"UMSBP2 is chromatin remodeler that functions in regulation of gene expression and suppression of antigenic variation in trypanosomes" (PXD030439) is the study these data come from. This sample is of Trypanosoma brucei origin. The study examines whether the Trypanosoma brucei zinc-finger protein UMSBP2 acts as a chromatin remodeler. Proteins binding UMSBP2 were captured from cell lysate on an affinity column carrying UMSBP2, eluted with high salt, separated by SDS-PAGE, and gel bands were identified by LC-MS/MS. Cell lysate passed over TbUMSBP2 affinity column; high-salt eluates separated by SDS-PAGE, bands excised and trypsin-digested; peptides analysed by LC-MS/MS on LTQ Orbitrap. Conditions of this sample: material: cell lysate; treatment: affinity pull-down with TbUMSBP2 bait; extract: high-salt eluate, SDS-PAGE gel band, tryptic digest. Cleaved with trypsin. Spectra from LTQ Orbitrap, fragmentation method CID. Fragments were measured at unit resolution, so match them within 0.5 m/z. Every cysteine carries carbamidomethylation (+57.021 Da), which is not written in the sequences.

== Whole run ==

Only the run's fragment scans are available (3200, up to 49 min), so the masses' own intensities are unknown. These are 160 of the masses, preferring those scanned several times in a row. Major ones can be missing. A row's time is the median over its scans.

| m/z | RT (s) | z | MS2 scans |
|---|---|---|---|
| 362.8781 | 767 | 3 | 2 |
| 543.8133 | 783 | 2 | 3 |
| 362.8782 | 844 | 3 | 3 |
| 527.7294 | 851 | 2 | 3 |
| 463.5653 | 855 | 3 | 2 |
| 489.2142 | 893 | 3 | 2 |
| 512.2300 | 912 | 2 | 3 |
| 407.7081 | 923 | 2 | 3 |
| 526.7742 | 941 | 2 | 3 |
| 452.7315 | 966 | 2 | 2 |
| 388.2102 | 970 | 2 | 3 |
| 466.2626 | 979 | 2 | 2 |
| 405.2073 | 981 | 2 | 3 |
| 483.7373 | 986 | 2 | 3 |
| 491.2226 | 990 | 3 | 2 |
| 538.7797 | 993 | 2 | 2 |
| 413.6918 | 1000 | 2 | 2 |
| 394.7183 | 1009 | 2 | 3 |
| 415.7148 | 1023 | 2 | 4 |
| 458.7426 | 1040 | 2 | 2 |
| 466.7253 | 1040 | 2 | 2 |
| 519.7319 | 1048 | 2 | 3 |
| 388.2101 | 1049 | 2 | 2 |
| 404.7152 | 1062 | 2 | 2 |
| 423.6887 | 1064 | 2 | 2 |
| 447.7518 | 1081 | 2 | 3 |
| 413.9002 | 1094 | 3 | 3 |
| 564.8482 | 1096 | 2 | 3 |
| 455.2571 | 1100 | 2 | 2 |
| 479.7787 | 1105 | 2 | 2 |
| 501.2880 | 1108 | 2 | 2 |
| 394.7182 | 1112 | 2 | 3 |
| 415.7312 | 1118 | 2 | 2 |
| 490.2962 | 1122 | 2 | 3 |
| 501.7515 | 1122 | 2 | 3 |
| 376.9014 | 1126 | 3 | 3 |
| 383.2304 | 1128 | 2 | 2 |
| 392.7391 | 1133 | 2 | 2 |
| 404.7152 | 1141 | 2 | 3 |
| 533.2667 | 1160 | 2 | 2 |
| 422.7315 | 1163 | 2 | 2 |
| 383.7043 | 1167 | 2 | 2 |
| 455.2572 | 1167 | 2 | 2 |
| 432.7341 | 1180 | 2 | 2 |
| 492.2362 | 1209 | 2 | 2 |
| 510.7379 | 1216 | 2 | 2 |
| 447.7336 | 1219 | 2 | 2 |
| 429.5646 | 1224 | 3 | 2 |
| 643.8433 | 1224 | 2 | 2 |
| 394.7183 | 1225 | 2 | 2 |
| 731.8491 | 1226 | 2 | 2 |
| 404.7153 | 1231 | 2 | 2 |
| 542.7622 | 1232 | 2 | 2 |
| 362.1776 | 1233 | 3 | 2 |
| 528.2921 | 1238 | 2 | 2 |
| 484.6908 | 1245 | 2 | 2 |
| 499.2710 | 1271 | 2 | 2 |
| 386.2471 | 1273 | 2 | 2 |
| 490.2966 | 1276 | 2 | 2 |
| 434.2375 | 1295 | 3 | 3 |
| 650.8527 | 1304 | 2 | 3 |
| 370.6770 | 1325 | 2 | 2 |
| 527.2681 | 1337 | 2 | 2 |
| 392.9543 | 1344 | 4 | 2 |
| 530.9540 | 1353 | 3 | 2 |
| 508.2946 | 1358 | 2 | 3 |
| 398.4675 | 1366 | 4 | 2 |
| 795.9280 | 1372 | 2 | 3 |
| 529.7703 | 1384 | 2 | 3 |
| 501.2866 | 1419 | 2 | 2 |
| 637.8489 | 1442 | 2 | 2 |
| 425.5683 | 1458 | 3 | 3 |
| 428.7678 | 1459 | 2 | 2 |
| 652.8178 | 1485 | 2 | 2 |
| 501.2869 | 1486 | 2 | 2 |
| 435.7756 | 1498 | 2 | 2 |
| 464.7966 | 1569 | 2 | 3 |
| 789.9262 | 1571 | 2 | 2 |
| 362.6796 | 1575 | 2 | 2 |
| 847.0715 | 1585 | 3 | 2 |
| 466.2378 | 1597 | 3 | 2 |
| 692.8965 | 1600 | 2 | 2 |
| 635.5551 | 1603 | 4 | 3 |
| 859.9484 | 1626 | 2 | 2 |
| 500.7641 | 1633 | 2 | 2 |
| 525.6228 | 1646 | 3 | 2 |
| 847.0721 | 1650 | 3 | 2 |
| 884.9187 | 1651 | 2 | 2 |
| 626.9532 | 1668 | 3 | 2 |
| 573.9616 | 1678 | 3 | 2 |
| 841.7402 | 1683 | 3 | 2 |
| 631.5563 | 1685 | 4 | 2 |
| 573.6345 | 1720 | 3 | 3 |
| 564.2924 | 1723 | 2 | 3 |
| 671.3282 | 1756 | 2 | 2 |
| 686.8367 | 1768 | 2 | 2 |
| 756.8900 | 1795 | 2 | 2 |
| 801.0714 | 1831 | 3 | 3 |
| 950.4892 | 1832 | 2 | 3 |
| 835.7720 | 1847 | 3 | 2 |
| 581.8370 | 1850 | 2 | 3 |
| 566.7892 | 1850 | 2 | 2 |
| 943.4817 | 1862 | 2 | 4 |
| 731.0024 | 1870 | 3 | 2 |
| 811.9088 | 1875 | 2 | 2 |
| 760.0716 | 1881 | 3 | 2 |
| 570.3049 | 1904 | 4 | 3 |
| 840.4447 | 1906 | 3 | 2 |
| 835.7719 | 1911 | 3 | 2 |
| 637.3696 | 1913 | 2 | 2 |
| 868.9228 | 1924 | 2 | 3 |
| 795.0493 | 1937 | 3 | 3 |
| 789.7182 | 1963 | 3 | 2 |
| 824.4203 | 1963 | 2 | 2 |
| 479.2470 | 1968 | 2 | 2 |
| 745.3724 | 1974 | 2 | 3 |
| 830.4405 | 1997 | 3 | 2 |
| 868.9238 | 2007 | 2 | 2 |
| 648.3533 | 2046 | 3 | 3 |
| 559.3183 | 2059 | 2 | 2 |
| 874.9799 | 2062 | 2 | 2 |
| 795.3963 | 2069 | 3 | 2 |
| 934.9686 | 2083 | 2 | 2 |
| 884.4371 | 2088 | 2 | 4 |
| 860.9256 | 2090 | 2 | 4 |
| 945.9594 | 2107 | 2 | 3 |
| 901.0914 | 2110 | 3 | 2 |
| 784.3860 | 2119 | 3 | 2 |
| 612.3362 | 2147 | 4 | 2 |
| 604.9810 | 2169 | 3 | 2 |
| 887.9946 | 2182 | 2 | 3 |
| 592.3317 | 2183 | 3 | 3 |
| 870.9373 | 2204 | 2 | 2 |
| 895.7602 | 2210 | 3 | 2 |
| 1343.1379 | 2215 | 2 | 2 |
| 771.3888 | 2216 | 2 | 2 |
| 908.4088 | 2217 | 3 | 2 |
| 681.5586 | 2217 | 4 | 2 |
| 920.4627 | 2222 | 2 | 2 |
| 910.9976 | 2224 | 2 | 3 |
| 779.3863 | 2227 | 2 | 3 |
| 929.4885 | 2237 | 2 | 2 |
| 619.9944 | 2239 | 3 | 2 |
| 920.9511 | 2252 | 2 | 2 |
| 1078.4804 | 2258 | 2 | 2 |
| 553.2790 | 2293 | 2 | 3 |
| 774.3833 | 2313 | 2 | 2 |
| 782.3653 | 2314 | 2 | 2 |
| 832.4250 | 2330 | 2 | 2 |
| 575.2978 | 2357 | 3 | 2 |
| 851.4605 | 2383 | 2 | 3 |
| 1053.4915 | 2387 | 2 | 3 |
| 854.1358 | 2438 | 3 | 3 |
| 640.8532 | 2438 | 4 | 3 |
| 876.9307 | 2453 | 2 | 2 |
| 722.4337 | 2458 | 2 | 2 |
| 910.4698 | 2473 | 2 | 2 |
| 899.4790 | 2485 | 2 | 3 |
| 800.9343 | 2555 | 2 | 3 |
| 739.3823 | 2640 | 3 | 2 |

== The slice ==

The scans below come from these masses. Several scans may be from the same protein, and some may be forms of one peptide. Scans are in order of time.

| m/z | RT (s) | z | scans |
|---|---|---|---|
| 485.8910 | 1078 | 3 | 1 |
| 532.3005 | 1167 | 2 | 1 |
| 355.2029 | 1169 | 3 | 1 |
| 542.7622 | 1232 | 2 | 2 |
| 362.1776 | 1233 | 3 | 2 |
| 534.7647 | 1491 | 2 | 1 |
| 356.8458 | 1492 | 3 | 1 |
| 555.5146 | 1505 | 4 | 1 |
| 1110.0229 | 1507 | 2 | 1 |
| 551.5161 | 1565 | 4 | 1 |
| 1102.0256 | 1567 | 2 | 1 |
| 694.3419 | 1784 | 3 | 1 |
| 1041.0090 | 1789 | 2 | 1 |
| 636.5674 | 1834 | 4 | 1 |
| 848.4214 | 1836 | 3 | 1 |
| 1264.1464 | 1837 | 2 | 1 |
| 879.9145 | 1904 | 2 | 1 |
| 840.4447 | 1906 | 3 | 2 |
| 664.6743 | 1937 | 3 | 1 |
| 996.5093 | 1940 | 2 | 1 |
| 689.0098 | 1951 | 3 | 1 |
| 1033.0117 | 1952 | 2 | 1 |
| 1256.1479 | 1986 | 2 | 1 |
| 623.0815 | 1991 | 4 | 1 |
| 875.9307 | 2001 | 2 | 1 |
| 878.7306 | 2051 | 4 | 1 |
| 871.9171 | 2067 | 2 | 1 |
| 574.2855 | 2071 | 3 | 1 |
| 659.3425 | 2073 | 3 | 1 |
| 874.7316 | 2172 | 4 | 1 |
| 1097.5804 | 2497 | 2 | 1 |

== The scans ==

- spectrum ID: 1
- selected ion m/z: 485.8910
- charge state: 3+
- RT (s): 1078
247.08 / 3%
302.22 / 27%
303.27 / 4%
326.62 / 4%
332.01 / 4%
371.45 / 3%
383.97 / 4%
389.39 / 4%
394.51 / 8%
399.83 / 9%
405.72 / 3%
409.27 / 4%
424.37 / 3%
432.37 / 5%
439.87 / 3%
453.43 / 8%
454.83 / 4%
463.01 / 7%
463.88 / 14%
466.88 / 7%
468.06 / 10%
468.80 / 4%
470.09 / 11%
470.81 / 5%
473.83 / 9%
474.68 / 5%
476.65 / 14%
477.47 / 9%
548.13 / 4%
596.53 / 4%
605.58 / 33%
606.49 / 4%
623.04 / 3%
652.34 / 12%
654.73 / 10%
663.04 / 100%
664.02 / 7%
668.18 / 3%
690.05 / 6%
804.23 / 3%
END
Peptide matches:
  MDDKTVNYGQER - high
Source protein: Elongation factor 1-alpha 1 (TEF1, P86934)
Ions assigned:
432.37: y3
652.34: y5
383.97: y6^2
605.58: y10^2
663.04: y11^2
247.08: b2

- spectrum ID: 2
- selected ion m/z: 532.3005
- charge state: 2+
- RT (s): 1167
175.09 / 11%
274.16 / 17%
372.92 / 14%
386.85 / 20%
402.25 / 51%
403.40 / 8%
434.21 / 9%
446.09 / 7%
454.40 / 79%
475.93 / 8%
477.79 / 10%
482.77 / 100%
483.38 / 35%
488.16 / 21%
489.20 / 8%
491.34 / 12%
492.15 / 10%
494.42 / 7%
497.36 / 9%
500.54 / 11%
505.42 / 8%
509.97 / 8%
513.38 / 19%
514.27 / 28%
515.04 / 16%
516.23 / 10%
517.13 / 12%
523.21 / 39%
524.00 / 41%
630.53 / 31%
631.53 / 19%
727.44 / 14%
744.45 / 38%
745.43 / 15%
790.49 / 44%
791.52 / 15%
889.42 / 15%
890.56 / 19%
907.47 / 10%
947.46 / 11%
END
Peptide matches:
  VGYNVEKVR - very high
Source protein: Elongation factor 1-alpha 1 (TEF1, P86934)
Ions assigned:
175.09: y1
274.16: y2
402.25: y3
630.53: y5
744.45: y6
372.92: y6^2
907.47: y7
454.40: y7^2
482.77: y8^2
434.21: b4
790.49: b7
889.42: b8
513.38: y4-18
514.27: y4-17
727.44: y6-17
947.46: y8-17
523.21: parent-18^2
403.40: y3 iso1
745.43: y6 iso1
791.52: b7 iso1

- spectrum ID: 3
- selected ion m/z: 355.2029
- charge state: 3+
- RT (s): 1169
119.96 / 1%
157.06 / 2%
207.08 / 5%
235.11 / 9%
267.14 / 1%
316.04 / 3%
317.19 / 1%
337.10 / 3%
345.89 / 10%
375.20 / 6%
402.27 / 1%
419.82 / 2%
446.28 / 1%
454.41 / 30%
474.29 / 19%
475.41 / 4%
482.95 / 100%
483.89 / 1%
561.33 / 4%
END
Peptide matches:
  VGYNVEKVR - very high
Source protein: Elongation factor 1-alpha 1 (TEF1, P86934)
Ions assigned:
316.04: y5^2
454.41: y7^2
482.95: y8^2

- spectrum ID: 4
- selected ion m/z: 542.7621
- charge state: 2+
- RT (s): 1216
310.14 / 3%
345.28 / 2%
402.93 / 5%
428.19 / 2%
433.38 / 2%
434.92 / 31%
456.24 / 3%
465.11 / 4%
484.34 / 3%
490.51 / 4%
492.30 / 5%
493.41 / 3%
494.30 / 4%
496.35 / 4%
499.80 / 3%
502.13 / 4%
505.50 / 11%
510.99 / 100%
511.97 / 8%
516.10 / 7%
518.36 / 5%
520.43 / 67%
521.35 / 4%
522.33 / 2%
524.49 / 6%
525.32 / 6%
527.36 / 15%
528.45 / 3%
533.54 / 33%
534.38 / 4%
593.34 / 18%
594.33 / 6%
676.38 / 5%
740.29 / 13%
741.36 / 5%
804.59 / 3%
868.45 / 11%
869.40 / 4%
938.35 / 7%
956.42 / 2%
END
Peptide matches:
  SEKM[Oxidation]PWYK - very high
Source protein: Elongation factor 1-alpha 1 (TEF1, P86934)
Ions assigned:
310.14: y2
496.35: y3
593.34: y4
740.29: y5
868.45: y6
434.92: y6^2
345.28: b3
492.30: b4
938.35: b7
533.54: parent-18^2
594.33: y4 iso1
741.36: y5 iso1
869.40: y6 iso1

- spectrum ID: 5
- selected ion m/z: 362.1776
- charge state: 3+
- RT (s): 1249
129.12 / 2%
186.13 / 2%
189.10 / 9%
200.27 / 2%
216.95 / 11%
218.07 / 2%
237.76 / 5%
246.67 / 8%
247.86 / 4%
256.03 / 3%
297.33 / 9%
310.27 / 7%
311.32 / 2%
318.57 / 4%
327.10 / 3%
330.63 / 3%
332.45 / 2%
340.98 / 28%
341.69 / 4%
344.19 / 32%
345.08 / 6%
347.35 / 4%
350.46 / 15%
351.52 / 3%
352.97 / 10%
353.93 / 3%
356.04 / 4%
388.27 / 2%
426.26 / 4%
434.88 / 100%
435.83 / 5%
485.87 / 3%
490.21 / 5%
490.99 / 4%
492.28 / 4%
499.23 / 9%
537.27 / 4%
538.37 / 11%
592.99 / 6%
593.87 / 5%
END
Peptide matches:
  SEKM[Oxidation]PWYK - very high
Source protein: Elongation factor 1-alpha 1 (TEF1, P86934)
Ions assigned:
297.33: y4^2
434.88: y6^2
499.23: y7^2
216.95: b2
246.67: b4^2
388.27: b6^2
189.10: a2

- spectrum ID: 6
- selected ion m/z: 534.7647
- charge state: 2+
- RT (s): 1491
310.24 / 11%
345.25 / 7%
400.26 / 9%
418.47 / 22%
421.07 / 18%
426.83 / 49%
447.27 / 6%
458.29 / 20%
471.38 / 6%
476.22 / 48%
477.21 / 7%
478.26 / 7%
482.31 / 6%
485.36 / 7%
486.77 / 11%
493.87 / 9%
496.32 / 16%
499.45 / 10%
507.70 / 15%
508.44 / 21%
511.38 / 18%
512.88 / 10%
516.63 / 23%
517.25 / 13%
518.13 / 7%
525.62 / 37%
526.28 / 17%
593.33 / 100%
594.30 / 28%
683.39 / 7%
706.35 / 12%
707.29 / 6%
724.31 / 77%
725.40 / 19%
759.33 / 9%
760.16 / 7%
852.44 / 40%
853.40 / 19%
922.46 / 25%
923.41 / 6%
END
Against scan 4, the neutral mass is about 15.99 Da lighter. Recurring here: that scan's b3, y2, y3 and y4. Moved by the same mass, divided by the ion's charge: that scan's b4 to 476.22, b7 to 922.46, y5 to 724.31, y6 to 852.44, y6^2 to 426.83.
Peptide matches:
  SEKMPWYK - very high
Source protein: Elongation factor 1-alpha 1 (TEF1, P86934)
Ions assigned:
310.24: y2
496.32: y3
593.33: y4
724.31: y5
852.44: y6
426.83: y6^2
345.25: b3
476.22: b4
759.33: b6
922.46: b7
478.26: y3-18
706.35: y5-18
482.31: y7-18^2
458.29: b4-18
525.62: parent-18^2
477.21: b4 iso1
594.30: y4 iso1
725.40: y5 iso1
853.40: y6 iso1
923.41: b7 iso1

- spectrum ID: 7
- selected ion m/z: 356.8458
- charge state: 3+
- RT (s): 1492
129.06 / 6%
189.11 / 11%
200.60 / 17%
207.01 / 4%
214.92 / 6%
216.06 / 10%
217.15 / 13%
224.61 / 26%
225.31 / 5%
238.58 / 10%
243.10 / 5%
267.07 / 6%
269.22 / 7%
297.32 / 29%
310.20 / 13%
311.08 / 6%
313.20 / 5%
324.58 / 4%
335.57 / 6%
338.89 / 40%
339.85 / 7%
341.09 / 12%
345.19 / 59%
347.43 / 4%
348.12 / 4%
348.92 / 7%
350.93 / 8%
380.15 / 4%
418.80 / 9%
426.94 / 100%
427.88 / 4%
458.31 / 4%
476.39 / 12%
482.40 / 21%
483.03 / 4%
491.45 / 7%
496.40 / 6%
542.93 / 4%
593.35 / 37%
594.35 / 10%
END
Same neutral mass as scan 6, in a different charge state and at about the same time. The peaks in common include scan 6's b3, b4, y2, y3, y4 and y6^2.
Peptide matches:
  SEKMPWYK - very high
Source protein: Elongation factor 1-alpha 1 (TEF1, P86934)
Ions assigned:
310.20: y2
496.40: y3
593.35: y4
297.32: y4^2
426.94: y6^2
491.45: y7^2
217.15: b2
345.19: b3
476.39: b4
238.58: b4^2
380.15: b6^2
482.40: y7-18^2
189.11: a2
350.93: parent-18^3
594.35: y4 iso1

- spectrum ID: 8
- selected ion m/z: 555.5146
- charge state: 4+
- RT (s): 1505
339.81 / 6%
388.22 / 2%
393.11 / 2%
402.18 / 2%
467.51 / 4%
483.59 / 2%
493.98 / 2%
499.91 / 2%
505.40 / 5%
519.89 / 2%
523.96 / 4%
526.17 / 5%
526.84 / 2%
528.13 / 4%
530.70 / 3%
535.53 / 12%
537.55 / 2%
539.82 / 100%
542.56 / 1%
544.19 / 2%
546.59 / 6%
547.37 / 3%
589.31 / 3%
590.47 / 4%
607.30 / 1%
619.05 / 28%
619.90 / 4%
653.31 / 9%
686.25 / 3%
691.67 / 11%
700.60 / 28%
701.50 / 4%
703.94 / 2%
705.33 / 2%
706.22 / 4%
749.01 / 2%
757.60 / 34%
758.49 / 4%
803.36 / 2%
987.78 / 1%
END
Peptide matches:
  M[Oxidation]DDKTVNYGQERYDEIVK - very high
Source protein: Elongation factor 1-alpha 1 (TEF1, P86934)
Ions assigned:
590.47: y9^2
619.05: y10^2
700.60: y11^2
757.60: y12^2
653.31: y16^3
706.22: b6
539.82: b13^3
589.31: b5-18

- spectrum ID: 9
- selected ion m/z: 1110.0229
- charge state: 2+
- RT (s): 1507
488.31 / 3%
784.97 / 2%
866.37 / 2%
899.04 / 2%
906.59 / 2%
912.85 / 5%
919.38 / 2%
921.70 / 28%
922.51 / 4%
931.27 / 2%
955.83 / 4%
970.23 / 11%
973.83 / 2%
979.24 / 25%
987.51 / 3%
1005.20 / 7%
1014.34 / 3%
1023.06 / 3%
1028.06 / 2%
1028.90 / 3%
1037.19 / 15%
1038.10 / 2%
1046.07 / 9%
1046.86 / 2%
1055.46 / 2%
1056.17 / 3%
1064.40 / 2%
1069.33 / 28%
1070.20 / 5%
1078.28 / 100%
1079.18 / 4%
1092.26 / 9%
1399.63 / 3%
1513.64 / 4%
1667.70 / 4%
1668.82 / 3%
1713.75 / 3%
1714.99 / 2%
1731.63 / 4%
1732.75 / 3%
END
Peptide matches:
  M[Oxidation]DDKTVNYGQERYDEIVK - very high
Source protein: Elongation factor 1-alpha 1 (TEF1, P86934)
Ions assigned:
488.31: y4
1399.63: y11
1513.64: y12
1713.75: y14
921.70: y15^2
979.24: y16^2
1731.63: b14
866.37: b14^2
987.51: b16^2
1037.19: b17^2
970.23: y16-18^2
1732.75: b14 iso1

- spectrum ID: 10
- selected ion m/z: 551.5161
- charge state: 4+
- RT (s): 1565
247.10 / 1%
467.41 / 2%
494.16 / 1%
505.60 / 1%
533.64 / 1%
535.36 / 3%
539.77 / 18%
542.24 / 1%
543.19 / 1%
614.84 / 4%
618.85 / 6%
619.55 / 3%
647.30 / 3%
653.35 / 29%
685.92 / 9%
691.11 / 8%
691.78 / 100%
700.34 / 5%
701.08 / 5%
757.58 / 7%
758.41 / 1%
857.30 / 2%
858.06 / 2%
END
Compared with scan 8, this peptide measures about 15.99 Da lighter. Recurring here: scan 8's y10^2, y11^2 and y12^2.
Peptide matches:
  MDDKTVNYGQERYDEIVK - very high
Source protein: Elongation factor 1-alpha 1 (TEF1, P86934)
Ions assigned:
618.85: y10^2
700.34: y11^2
757.58: y12^2
614.84: y15^3
247.10: b2
653.35: y16^3 or b16^3

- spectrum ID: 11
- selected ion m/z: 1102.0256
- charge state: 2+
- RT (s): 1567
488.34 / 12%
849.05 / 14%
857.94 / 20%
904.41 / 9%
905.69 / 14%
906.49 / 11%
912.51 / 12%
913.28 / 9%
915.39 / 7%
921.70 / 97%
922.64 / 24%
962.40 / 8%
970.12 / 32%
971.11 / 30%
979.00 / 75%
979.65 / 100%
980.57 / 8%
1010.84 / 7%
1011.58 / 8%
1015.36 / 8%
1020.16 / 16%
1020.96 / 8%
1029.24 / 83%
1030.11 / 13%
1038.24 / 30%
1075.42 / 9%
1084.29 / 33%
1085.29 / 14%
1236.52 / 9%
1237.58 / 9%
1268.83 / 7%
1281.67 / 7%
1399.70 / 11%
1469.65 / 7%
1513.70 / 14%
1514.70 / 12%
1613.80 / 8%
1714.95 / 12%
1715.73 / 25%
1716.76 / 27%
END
Against scan 9, the neutral mass is about 15.99 Da lighter. The peaks in common include that scan's y4, y11, y12, y15^2 and y16^2. Shifted by that mass, divided by the ion's charge: scan 9's b14 to 1715.73, b17^2 to 1029.24.
Peptide matches:
  MDDKTVNYGQERYDEIVK - very high
Source protein: Elongation factor 1-alpha 1 (TEF1, P86934)
Ions assigned:
488.34: y4
1236.52: y10
1399.70: y11
1513.70: y12
921.70: y15^2
979.00: y16^2
1281.67: b11
1715.73: b14
1029.24: b17^2
904.41: y7-18
912.51: y15-18^2
970.12: y16-18^2
1514.70: y12 iso1
1716.76: b14 iso1

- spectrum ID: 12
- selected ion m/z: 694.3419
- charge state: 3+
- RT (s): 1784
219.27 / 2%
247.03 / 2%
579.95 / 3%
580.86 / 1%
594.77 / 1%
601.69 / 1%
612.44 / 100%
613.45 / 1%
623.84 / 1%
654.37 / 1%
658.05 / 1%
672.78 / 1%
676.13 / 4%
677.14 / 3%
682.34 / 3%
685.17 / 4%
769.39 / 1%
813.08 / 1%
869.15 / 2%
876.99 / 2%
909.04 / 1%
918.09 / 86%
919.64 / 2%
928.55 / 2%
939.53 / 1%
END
Peptide matches:
  FVPISGWQGDNM[Oxidation]IEKSEK - high
Source protein: Elongation factor 1-alpha 1 (TEF1, P86934)
Ions assigned:
579.95: y15^3
918.09: y16^2
612.44: y16^3
247.03: b2

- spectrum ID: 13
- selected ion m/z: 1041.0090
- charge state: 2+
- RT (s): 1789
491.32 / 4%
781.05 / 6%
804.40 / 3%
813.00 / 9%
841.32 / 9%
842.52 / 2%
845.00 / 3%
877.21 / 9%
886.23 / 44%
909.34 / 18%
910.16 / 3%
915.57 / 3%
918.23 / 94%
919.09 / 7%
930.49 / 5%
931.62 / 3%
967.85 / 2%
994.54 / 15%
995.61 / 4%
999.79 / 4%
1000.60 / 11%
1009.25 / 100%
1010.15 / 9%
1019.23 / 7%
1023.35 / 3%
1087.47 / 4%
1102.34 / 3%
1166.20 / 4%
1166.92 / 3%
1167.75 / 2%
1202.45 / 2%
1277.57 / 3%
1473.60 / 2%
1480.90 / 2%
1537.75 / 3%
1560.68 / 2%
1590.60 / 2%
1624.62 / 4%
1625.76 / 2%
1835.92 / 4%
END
Peptide matches:
  FVPISGWQGDNM[Oxidation]IEKSEK - high
Source protein: Elongation factor 1-alpha 1 (TEF1, P86934)
Ions assigned:
491.32: y4
994.54: y8
1537.75: y13
1624.62: y14
813.00: y14^2
918.23: y16^2
915.57: b8
1087.47: b10
1590.60: b14
1277.57: y11-17
909.34: y16-18^2 or y16-17^2
995.61: y8 iso1
1625.76: y14 iso1

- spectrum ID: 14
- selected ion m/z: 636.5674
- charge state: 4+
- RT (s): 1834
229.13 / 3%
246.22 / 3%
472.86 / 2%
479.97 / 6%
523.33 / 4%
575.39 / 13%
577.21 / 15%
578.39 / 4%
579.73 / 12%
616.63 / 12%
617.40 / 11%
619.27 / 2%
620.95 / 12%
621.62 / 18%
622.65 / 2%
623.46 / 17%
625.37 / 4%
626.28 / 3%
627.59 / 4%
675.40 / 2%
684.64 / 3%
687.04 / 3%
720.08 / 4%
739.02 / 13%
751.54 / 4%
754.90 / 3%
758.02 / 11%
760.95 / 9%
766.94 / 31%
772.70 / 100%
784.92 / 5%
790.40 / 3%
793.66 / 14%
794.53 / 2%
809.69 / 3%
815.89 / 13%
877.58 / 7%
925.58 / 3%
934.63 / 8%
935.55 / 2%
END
Peptide matches:
  VETGVM[Oxidation]KPGDVVTFAPANVTTEVK with a calcium ion in place of two protons (+37.947 Da) (unlocalised) - moderate
  VETGVMKP[Oxidation]GDVVTFAPANVTTEVK + a calcium ion in place of two protons (+37.947 Da) (site open) - very low
The doubt is over which residue is modified.
Source protein: Elongation factor 1-alpha 1 (TEF1, P86934)
Ions assigned (first sequence):
246.22: y2
577.21: y5
790.40: y7
479.97: y9^2
772.70: y22^3
758.02: b14^2
793.66: b15^2
877.58: b17^2
934.63: b18^2
575.39: b11-18^2
578.39: y5 iso1

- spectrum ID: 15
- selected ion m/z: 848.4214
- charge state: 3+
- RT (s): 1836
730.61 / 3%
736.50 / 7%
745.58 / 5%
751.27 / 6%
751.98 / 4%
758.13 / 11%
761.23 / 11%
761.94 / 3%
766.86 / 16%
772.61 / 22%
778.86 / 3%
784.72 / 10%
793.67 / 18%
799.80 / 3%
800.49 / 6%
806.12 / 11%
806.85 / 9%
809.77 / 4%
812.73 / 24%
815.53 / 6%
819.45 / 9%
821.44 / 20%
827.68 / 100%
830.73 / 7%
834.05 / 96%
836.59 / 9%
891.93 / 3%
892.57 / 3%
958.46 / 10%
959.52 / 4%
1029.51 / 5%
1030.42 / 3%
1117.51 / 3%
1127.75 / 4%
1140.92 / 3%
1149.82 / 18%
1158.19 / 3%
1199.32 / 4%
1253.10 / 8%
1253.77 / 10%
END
Peptide matches:
  VETGVM[Oxidation]KPGDVVTFAPANVTTEVK plus a calcium ion in place of two protons (+37.947 Da), site not determined - low
Source protein: Elongation factor 1-alpha 1 (TEF1, P86934), if the peptide is right
Ions assigned:
958.46: y9
891.93: y17^2
1158.19: y22^2
772.61: y22^3
761.23: b7
758.13: b14^2
793.67: b15^2
1149.82: b22^2
1199.32: b23^2
959.52: y9 iso1

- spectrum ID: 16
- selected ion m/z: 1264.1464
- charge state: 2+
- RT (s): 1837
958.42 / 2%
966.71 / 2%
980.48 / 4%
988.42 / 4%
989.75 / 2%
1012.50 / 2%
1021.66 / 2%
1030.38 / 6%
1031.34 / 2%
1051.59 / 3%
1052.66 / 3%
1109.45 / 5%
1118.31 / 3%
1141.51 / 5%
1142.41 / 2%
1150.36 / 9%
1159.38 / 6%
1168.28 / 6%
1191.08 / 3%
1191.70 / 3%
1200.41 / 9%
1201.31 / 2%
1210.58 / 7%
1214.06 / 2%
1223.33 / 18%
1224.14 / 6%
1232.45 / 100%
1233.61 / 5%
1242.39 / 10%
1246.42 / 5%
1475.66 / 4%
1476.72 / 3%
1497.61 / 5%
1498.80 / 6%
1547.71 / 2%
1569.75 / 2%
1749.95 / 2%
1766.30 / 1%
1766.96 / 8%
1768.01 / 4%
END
Peptide matches:
  VETGVM[Oxidation]KPGDVVTFAPANVTTEVK, carrying a sodium ion in place of a proton (+21.982 Da) at an undetermined site - low
Source protein: Elongation factor 1-alpha 1 (TEF1, P86934), if the peptide is right
Ions assigned:
958.42: y9
1766.96: y17
1150.36: y22^2
1052.66: b10
1498.80: b14
1569.75: b15
1749.95: y17-17
1232.45: b12-18
1768.01: y17 iso1

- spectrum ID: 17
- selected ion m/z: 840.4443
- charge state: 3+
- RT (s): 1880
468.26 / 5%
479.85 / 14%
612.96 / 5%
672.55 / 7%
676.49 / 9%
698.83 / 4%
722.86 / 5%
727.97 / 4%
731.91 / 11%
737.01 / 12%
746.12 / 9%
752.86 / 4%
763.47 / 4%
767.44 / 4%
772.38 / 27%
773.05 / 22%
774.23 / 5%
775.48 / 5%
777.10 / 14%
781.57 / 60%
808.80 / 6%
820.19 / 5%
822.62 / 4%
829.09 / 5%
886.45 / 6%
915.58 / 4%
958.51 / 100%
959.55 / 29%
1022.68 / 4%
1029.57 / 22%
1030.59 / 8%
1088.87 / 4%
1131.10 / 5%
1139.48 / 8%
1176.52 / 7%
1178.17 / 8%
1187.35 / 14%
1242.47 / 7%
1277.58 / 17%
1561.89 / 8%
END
Peptide matches:
  VE[Methyl]TGVM[Oxidation]KPGDVVTFAPANVTTEVK - very low
  VETGVM[Oxidation]K[Methyl]PGDVVTFAPANVTTEVK - very low
The doubt is over which residue is modified.
Source protein: Elongation factor 1-alpha 1 (TEF1, P86934), if the peptide is right
Ions assigned (first sequence):
676.49: y6
958.51: y9
479.85: y9^2
1029.57: y10
1176.52: y11
1277.58: y12
1088.87: y21^2
1139.48: y22^2
775.48: b7
1242.47: b12
672.55: b13^2
746.12: b14^2
1561.89: b15
781.57: b15^2
1022.68: b20^2
1187.35: b23^2
612.96: b12-18^2
737.01: b14-18^2
1178.17: b23-18^2
772.38: y7-18 or b15-18^2
959.55: y9 iso1
1030.59: y10 iso1

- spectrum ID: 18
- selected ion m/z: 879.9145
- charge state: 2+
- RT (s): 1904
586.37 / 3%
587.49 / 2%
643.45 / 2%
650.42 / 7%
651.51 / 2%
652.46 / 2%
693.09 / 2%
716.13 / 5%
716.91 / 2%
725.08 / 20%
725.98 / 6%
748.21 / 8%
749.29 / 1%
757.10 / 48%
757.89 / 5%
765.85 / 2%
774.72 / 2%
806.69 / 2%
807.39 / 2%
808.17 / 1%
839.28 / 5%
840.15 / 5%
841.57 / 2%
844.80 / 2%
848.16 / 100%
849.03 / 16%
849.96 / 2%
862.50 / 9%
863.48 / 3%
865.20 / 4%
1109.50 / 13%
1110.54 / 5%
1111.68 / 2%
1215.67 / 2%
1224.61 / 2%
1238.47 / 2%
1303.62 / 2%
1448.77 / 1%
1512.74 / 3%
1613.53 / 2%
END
Peptide matches:
  FVPISGWQGDNM[Oxidation]IEK plus a sodium ion in place of a proton (+21.982 Da), site not determined - low
Source protein: Elongation factor 1-alpha 1 (TEF1, P86934), if the peptide is right
Ions assigned:
650.42: y5
1512.74: y13
757.10: y13^2
1109.50: b10
651.51: y5 iso1
1110.54: b10 iso1

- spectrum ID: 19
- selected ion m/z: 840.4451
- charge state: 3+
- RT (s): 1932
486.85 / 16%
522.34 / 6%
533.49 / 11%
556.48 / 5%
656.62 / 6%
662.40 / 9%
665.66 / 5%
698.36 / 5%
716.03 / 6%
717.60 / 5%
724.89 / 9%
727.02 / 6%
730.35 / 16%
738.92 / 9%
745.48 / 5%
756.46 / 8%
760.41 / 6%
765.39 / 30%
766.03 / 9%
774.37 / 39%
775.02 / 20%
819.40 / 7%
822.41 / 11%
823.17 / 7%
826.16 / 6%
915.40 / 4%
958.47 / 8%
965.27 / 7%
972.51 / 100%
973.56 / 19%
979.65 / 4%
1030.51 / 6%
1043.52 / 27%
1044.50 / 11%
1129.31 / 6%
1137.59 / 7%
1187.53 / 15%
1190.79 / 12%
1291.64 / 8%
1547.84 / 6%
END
Peptide matches:
  VETGVM[Oxidation]KPGDVVTFAPANVTTE[Methyl]VK - very low
Source protein: Elongation factor 1-alpha 1 (TEF1, P86934), if the peptide is right
Ions assigned:
972.51: y9
486.85: y9^2
1043.52: y10
522.34: y10^2
1190.79: y11
1291.64: y12
745.48: y14^2
1030.51: b10
738.92: b14^2
1547.84: b15
774.37: b15^2
965.27: b19^2
1187.53: b23^2
822.41: y16-18^2
765.39: b15-18^2
730.35: b14-17^2 or b14-18^2
973.56: y9 iso1
1044.50: y10 iso1

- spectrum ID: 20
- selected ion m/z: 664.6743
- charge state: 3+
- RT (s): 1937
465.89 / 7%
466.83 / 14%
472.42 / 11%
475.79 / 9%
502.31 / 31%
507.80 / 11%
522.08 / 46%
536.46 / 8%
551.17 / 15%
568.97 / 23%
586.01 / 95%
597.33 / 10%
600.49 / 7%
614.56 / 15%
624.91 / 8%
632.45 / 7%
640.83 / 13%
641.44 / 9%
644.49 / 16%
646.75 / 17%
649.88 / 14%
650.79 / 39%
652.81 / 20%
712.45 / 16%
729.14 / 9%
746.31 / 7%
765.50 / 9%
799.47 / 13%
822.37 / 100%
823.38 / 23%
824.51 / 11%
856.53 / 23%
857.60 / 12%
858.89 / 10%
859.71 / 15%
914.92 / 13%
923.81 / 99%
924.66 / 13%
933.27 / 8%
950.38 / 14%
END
Peptide matches:
  VRFVPISGWQGDNM[Oxidation]IEK - very high
Source protein: Elongation factor 1-alpha 1 (TEF1, P86934)
Ions assigned:
536.46: y4
822.37: y7
950.38: y8
475.79: y8^2
568.97: y9^2
597.33: y10^2
640.83: y11^2
746.31: y13^2
502.31: b4
712.45: b6
799.47: b7
856.53: b8
522.08: b9^2
586.01: b10^2
614.56: b11^2
729.14: b13^2
858.89: b15^2
923.81: b16^2
823.38: y7 iso1
857.60: b8 iso1

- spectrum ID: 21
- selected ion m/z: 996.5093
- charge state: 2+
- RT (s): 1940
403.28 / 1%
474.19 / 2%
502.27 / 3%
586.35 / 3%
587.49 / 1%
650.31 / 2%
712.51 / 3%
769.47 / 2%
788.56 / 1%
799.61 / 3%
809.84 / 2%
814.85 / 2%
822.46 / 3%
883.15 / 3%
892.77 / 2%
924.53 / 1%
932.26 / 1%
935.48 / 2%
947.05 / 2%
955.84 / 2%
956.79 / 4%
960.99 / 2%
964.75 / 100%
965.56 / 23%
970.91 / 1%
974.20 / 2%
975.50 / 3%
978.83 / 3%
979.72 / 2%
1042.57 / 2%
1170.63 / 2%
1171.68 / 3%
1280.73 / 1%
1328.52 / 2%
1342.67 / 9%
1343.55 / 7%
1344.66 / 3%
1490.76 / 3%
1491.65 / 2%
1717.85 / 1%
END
The same neutral mass as scan 20, in a different charge state and at about the same time. Recurring here: scan 20's b4, b6, b7 and y7.
Peptide matches:
  VRFVPISGWQGDNM[Oxidation]IEK - high
Source protein: Elongation factor 1-alpha 1 (TEF1, P86934)
Ions assigned:
650.31: y5
822.46: y7
1490.76: y13
403.28: b3
502.27: b4
712.51: b6
799.61: b7
1042.57: b9
1170.63: b10
1342.67: b12
1343.55: b12 iso1
1491.65: y13 iso1

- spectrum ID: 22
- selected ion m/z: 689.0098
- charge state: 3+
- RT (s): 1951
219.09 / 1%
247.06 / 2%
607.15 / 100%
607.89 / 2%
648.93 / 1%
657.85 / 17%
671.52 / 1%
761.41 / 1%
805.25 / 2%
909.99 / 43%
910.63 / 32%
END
Relative to scan 12, the neutral mass is about 16.00 Da lighter. Shared peaks include that scan's b2. Shifted by that mass, divided by the ion's charge: scan 12's y16^2 to 909.99, y16^3 to 607.15.
Peptide matches:
  FVPISGWQGDNMIEKSEK - low
Source protein: Elongation factor 1-alpha 1 (TEF1, P86934), if the peptide is right
Ions assigned:
805.25: y14^2
909.99: y16^2
607.15: y16^3
247.06: b2
657.85: b12-18^2

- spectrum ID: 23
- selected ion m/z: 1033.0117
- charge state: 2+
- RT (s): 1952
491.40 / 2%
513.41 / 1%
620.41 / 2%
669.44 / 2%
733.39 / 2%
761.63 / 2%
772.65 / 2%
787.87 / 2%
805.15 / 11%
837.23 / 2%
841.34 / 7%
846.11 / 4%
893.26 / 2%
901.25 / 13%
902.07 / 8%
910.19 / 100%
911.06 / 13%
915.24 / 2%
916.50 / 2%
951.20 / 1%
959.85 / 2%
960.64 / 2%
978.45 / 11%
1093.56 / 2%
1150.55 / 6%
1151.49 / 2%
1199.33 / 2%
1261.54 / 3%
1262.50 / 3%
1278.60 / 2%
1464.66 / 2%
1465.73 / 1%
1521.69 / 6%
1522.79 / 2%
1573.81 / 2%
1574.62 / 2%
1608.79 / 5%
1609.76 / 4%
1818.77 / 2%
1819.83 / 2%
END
Compared with scan 13, the neutral mass is about 15.99 Da lighter. Shifted by that mass, divided by the ion's charge: scan 13's y8 to 978.45, y13 to 1521.69, y14 to 1608.79, y14^2 to 805.15, y16^2 to 910.19.
Peptide matches:
  FVPISGWQGDNMIEKSEK - very high
Source protein: Elongation factor 1-alpha 1 (TEF1, P86934)
Ions assigned:
620.41: y5
733.39: y6
978.45: y8
1093.56: y9
1150.55: y10
1278.60: y11
1464.66: y12
1521.69: y13
761.63: y13^2
1608.79: y14
805.15: y14^2
1818.77: y16
910.19: y16^2
1261.54: y11-17
901.25: y16-18^2
1151.49: y10 iso1
1465.73: y12 iso1
1522.79: y13 iso1
1609.76: y14 iso1
1819.83: y16 iso1

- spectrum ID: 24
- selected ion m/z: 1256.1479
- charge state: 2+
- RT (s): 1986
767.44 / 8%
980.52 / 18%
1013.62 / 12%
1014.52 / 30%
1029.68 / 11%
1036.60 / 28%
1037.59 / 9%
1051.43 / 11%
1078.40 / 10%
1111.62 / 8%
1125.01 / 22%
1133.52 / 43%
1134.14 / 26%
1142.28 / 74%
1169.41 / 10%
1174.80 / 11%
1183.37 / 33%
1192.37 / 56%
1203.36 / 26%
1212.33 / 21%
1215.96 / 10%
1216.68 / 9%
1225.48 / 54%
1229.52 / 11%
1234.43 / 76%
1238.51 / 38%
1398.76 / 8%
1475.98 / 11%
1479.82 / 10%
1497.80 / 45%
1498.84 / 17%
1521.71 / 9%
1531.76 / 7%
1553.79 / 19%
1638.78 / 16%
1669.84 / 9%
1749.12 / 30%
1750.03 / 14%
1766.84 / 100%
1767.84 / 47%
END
Peptide matches: unidentified

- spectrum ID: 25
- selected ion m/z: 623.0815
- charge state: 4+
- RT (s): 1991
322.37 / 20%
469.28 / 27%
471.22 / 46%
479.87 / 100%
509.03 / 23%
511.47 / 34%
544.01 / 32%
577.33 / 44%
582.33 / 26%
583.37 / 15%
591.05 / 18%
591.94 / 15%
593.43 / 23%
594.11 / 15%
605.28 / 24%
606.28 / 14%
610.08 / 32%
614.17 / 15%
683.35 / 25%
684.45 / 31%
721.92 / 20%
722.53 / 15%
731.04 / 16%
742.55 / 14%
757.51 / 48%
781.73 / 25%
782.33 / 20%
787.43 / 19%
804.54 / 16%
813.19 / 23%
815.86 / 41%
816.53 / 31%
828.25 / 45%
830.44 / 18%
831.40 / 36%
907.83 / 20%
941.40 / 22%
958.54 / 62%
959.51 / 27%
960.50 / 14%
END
Peptide matches:
  VETGVMKPGDVVTFAPANVTTEVK - low
Source protein: Elongation factor 1-alpha 1 (TEF1, P86934), if the peptide is right
Ions assigned:
577.33: y5
958.54: y9
479.87: y9^2
731.04: b14^2
907.83: b18^2
941.40: y9-17
721.92: b14-18^2
757.51: b15-18^2
959.51: y9 iso1

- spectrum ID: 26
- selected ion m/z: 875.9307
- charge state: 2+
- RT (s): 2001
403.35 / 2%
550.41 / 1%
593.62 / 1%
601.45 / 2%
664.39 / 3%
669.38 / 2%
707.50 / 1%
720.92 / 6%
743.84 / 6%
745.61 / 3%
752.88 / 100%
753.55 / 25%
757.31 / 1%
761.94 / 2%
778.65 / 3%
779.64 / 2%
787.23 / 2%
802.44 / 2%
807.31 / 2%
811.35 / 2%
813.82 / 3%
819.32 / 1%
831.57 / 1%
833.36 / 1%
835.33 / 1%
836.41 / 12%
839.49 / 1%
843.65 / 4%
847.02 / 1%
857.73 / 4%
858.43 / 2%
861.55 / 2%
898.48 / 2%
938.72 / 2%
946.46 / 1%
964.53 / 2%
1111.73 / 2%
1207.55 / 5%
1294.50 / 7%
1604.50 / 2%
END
Relative to scan 13, this peptide measures about 330.16 Da lighter. Shifted by that mass, divided by the ion's charge: scan 13's y8 to 664.39 (y5 here), y13 to 1207.55 (y10 here), y14 to 1294.50 (y11 here), y16^2 to 752.88 (y13^2 here).
Peptide matches:
  FVPISGWQGDNM[Oxidation]IE[Methyl]K - high
Source protein: Elongation factor 1-alpha 1 (TEF1, P86934)
Ions assigned:
403.35: y3
550.41: y4
664.39: y5
836.41: y7
1207.55: y10
1294.50: y11
752.88: y13^2
802.44: y14^2
601.45: b6
787.23: b7
743.84: y13-18^2

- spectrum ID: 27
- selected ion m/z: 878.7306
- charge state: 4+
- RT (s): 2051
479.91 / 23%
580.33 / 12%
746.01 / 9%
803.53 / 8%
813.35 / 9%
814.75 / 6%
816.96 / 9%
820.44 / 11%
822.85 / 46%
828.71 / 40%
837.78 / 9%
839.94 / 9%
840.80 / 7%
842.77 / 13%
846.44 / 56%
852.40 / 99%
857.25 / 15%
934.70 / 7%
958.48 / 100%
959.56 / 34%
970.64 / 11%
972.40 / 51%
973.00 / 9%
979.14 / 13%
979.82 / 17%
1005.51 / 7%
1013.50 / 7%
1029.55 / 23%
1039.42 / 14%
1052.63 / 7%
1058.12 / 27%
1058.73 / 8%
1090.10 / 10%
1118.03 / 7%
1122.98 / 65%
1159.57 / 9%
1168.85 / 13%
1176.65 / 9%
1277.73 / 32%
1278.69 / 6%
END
Peptide matches:
  IGGIGTVPVGRVETGVM[Oxidation]KPGDVVTFAPANVTTEVK - high
Source protein: Elongation factor 1-alpha 1 (TEF1, P86934)
Ions assigned:
958.48: y9
479.91: y9^2
1029.55: y10
1176.65: y11
1277.73: y12
972.40: y28^3
1005.51: y29^3
1058.12: y31^3
820.44: b17^2
1118.03: b23^2
746.01: b23^3
1168.85: b24^2
828.71: b25^3
852.40: b26^3
1122.98: b34^3
580.33: b7-18
1159.57: y11-17 or b24-18^2
959.56: y9 iso1
1278.69: y12 iso1

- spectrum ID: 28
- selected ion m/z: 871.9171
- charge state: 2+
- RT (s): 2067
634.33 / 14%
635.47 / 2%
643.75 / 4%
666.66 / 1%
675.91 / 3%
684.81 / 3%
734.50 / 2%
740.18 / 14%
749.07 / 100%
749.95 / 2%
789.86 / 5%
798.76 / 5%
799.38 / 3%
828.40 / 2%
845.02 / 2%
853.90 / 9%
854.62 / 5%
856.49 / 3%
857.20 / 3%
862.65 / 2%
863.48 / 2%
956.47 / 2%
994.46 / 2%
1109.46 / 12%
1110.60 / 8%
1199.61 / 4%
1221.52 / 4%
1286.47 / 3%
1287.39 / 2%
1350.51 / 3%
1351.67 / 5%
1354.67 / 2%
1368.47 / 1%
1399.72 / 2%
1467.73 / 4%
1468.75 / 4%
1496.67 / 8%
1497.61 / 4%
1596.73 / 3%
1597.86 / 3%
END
Relative to scan 23, the neutral mass is about 322.19 Da lighter. Moved by the same mass, divided by the ion's charge: that scan's y10 to 828.40 (y7 here), y13 to 1199.61 (y10 here), y14 to 1286.47 (y11 here), y14^2 to 643.75 (y11^2 here), y16 to 1496.67 (y13 here).
Peptide matches:
  FVPISGWQGDNMIEK + a sodium ion in place of a proton (+21.982 Da) (site open) - high
Source protein: Elongation factor 1-alpha 1 (TEF1, P86934)
Ions assigned:
634.33: y5
828.40: y7
1199.61: y10
1286.47: y11
643.75: y11^2
1496.67: y13
749.07: y13^2
1109.46: b10
1354.67: b12
1467.73: b13
1596.73: b14
740.18: y13-18^2
635.47: y5 iso1
1110.60: b10 iso1
1287.39: y11 iso1
1468.75: b13 iso1
1497.61: y13 iso1
1597.86: b14 iso1

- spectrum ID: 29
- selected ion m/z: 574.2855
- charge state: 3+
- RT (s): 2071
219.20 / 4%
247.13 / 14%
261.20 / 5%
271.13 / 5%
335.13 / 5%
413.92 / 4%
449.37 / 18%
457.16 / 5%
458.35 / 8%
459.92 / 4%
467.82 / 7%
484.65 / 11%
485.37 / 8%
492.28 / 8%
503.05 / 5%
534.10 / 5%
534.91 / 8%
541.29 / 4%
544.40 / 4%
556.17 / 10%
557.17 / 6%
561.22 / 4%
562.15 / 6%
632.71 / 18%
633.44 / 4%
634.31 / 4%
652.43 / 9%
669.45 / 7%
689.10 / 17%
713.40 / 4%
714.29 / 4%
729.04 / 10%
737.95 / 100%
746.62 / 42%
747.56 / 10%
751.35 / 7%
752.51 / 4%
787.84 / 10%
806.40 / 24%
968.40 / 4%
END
Relative to scan 28, the neutral mass is about 21.98 Da lighter. Moved by the same mass, divided by the ion's charge: that scan's y7 to 806.40, y11^2 to 632.71, y13^2 to 737.95.
Peptide matches:
  FVPISGWQGDNMIEK - very high
Source protein: Elongation factor 1-alpha 1 (TEF1, P86934)
Ions assigned:
806.40: y7
467.82: y8^2
632.71: y11^2
689.10: y12^2
737.95: y13^2
247.13: b2
457.16: b4
458.35: b8^2
729.04: y13-18^2
449.37: b8-18^2
219.20: a2
787.84: b14^2 or y14^2

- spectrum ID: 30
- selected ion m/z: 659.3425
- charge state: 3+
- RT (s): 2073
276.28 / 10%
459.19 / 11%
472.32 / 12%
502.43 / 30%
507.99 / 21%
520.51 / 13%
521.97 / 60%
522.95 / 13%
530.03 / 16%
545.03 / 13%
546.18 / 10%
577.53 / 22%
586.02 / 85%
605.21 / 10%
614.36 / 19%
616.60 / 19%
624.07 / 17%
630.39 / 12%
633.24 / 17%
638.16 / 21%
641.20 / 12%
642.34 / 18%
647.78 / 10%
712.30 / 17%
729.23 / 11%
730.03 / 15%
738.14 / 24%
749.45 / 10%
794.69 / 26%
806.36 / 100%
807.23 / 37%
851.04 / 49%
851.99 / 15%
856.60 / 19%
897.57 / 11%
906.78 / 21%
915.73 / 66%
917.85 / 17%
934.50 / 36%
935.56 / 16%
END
Against scan 20, this peptide measures about 16.00 Da lighter. The peaks in common include scan 20's b4, b8, b9^2, b10^2 and b11^2. Shifted by that mass, divided by the ion's charge: that scan's b15^2 to 851.04, b16^2 to 915.73, y4 to 520.51, y7 to 806.36, y8 to 934.50.
Peptide matches:
  VRFVPISGWQGDNMIEK - very high
Source protein: Elongation factor 1-alpha 1 (TEF1, P86934)
Ions assigned:
276.28: y2
520.51: y4
749.45: y6
806.36: y7
934.50: y8
633.24: y11^2
738.14: y13^2
502.43: b4
856.60: b8
521.97: b9^2
586.02: b10^2
614.36: b11^2
794.69: b14^2
851.04: b15^2
915.73: b16^2
729.23: b13^2 or y13-18^2
807.23: y7 iso1
935.56: y8 iso1

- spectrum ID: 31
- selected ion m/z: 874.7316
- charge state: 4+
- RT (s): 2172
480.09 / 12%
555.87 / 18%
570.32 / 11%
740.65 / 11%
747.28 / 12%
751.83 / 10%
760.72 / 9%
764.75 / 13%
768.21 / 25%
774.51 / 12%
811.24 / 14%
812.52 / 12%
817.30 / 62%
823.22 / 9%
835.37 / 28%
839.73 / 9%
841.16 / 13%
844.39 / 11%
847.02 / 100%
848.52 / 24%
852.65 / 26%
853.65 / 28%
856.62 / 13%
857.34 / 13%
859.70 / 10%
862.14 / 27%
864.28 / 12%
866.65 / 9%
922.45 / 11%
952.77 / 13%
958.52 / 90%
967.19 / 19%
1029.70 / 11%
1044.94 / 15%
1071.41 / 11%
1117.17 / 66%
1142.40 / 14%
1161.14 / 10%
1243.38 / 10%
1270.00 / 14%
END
Against scan 27, the neutral mass is about 16.00 Da lighter. The peaks in common include scan 27's y9 and y10. Shifted by that mass, divided by the ion's charge: that scan's b17^2 to 812.52, b23^3 to 740.65, b24^2 to 1161.14, b26^3 to 847.02, y28^3 to 967.19.
Peptide matches:
  IGGIGTVPVGRVETGVMKPGDVVTFAPANVTTEVK - low
Source protein: Elongation factor 1-alpha 1 (TEF1, P86934), if the peptide is right
Ions assigned:
958.52: y9
1029.70: y10
967.19: y28^3
812.52: b17^2
740.65: b23^3
1161.14: b24^2
1270.00: b26^2
847.02: b26^3
844.39: y8-17
817.30: b25-18^3
570.32: a7

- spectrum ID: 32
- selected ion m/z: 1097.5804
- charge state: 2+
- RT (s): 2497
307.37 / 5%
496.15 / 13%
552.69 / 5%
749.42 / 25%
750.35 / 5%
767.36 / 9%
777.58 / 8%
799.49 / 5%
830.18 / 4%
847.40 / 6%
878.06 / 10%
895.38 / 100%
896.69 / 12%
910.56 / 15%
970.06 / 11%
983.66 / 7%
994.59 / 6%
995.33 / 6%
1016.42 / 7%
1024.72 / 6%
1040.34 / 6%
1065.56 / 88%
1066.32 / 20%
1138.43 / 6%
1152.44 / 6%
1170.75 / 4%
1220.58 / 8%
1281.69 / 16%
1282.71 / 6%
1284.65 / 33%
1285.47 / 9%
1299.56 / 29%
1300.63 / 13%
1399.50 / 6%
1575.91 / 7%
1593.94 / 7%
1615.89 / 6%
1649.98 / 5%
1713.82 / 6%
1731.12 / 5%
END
Peptide matches:
  GPTLLEALDM[Oxidation]LEPPVRPSDK - high
Source protein: Elongation factor 1-alpha 1 (TEF1, P86934)
Ions assigned:
895.38: y8
1284.65: y11
1399.50: y12
970.06: y17^2
910.56: b9
1170.75: b11
1299.56: b12
777.58: b8-18
1152.44: b11-18
1281.69: b12-18
767.36: a8
1282.71: b12-18 iso1
1285.47: y11 iso1
1300.63: b12 iso1

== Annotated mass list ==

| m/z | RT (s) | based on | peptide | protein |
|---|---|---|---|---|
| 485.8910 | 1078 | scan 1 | MDDKTVNYGQER | TEF1 |
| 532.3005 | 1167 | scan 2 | VGYNVEKVR | TEF1 |
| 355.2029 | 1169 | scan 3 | VGYNVEKVR | TEF1 |
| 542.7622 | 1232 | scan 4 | SEKM[Oxidation]PWYK | TEF1 |
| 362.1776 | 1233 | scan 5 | SEKM[Oxidation]PWYK | TEF1 |
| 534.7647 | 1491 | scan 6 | SEKMPWYK | TEF1 |
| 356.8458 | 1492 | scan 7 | SEKMPWYK | TEF1 |
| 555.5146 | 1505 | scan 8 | M[Oxidation]DDKTVNYGQERYDEIVK | TEF1 |
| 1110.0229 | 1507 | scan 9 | M[Oxidation]DDKTVNYGQERYDEIVK | TEF1 |
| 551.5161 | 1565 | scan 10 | MDDKTVNYGQERYDEIVK | TEF1 |
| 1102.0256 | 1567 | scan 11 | MDDKTVNYGQERYDEIVK | TEF1 |
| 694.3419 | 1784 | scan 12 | FVPISGWQGDNM[Oxidation]IEKSEK | TEF1 |
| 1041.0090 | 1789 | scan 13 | FVPISGWQGDNM[Oxidation]IEKSEK | TEF1 |
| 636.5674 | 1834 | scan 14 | VETGVM[Oxidation]KPGDVVTFAPANVTTEVK with a calcium ion in place of two protons (+37.947 Da); the site is not settled (site uncertain) | TEF1 |
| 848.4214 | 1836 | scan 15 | VETGVM[Oxidation]KPGDVVTFAPANVTTEVK, carrying a calcium ion in place of two protons (+37.947 Da) at an undetermined site (only a guess) | TEF1, if the peptide is right |
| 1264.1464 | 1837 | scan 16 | VETGVM[Oxidation]KPGDVVTFAPANVTTEVK, carrying a sodium ion in place of a proton (+21.982 Da) at an undetermined site (only a guess) | TEF1, if the peptide is right |
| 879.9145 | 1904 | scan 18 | FVPISGWQGDNM[Oxidation]IEK + a sodium ion in place of a proton (+21.982 Da) (site open) (only a guess) | TEF1, if the peptide is right |
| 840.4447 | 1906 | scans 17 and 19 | VETGVM[Oxidation]KPGDVVTFAPANVTTE[Methyl]VK (only a guess) | TEF1, if the peptide is right |
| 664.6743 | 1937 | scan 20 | VRFVPISGWQGDNM[Oxidation]IEK | TEF1 |
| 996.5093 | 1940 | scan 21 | VRFVPISGWQGDNM[Oxidation]IEK | TEF1 |
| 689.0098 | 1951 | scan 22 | FVPISGWQGDNMIEKSEK (uncertain) | TEF1, if the peptide is right |
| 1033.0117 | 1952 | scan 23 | FVPISGWQGDNMIEKSEK | TEF1 |
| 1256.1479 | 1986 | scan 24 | no label | - |
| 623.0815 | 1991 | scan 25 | VETGVMKPGDVVTFAPANVTTEVK (uncertain) | TEF1, if the peptide is right |
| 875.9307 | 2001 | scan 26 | FVPISGWQGDNM[Oxidation]IE[Methyl]K | TEF1 |
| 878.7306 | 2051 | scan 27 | IGGIGTVPVGRVETGVM[Oxidation]KPGDVVTFAPANVTTEVK | TEF1 |
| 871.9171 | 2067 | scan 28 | FVPISGWQGDNMIEK and a sodium ion in place of a proton (+21.982 Da), position not fixed by the fragments | TEF1 |
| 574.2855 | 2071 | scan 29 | FVPISGWQGDNMIEK | TEF1 |
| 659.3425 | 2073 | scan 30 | VRFVPISGWQGDNMIEK | TEF1 |
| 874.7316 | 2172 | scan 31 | IGGIGTVPVGRVETGVMKPGDVVTFAPANVTTEVK (uncertain) | TEF1, if the peptide is right |
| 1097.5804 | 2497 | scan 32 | GPTLLEALDM[Oxidation]LEPPVRPSDK | TEF1 |

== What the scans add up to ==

- Scans 1, 2, 3, 4, 5, 6, 7, 8, 9, 10, 11, 12, 13, 14, 20, 21, 23, 26, 27, 28, 29, 30 and 32: 10 peptides of Elongation factor 1-alpha 1 (TEF1, P86934). These scans cover residues 155-172, 181-232 and 244-278 of its 449 residues. Scans 15, 16, 17, 18, 19, 22, 25 and 31 may belong here too.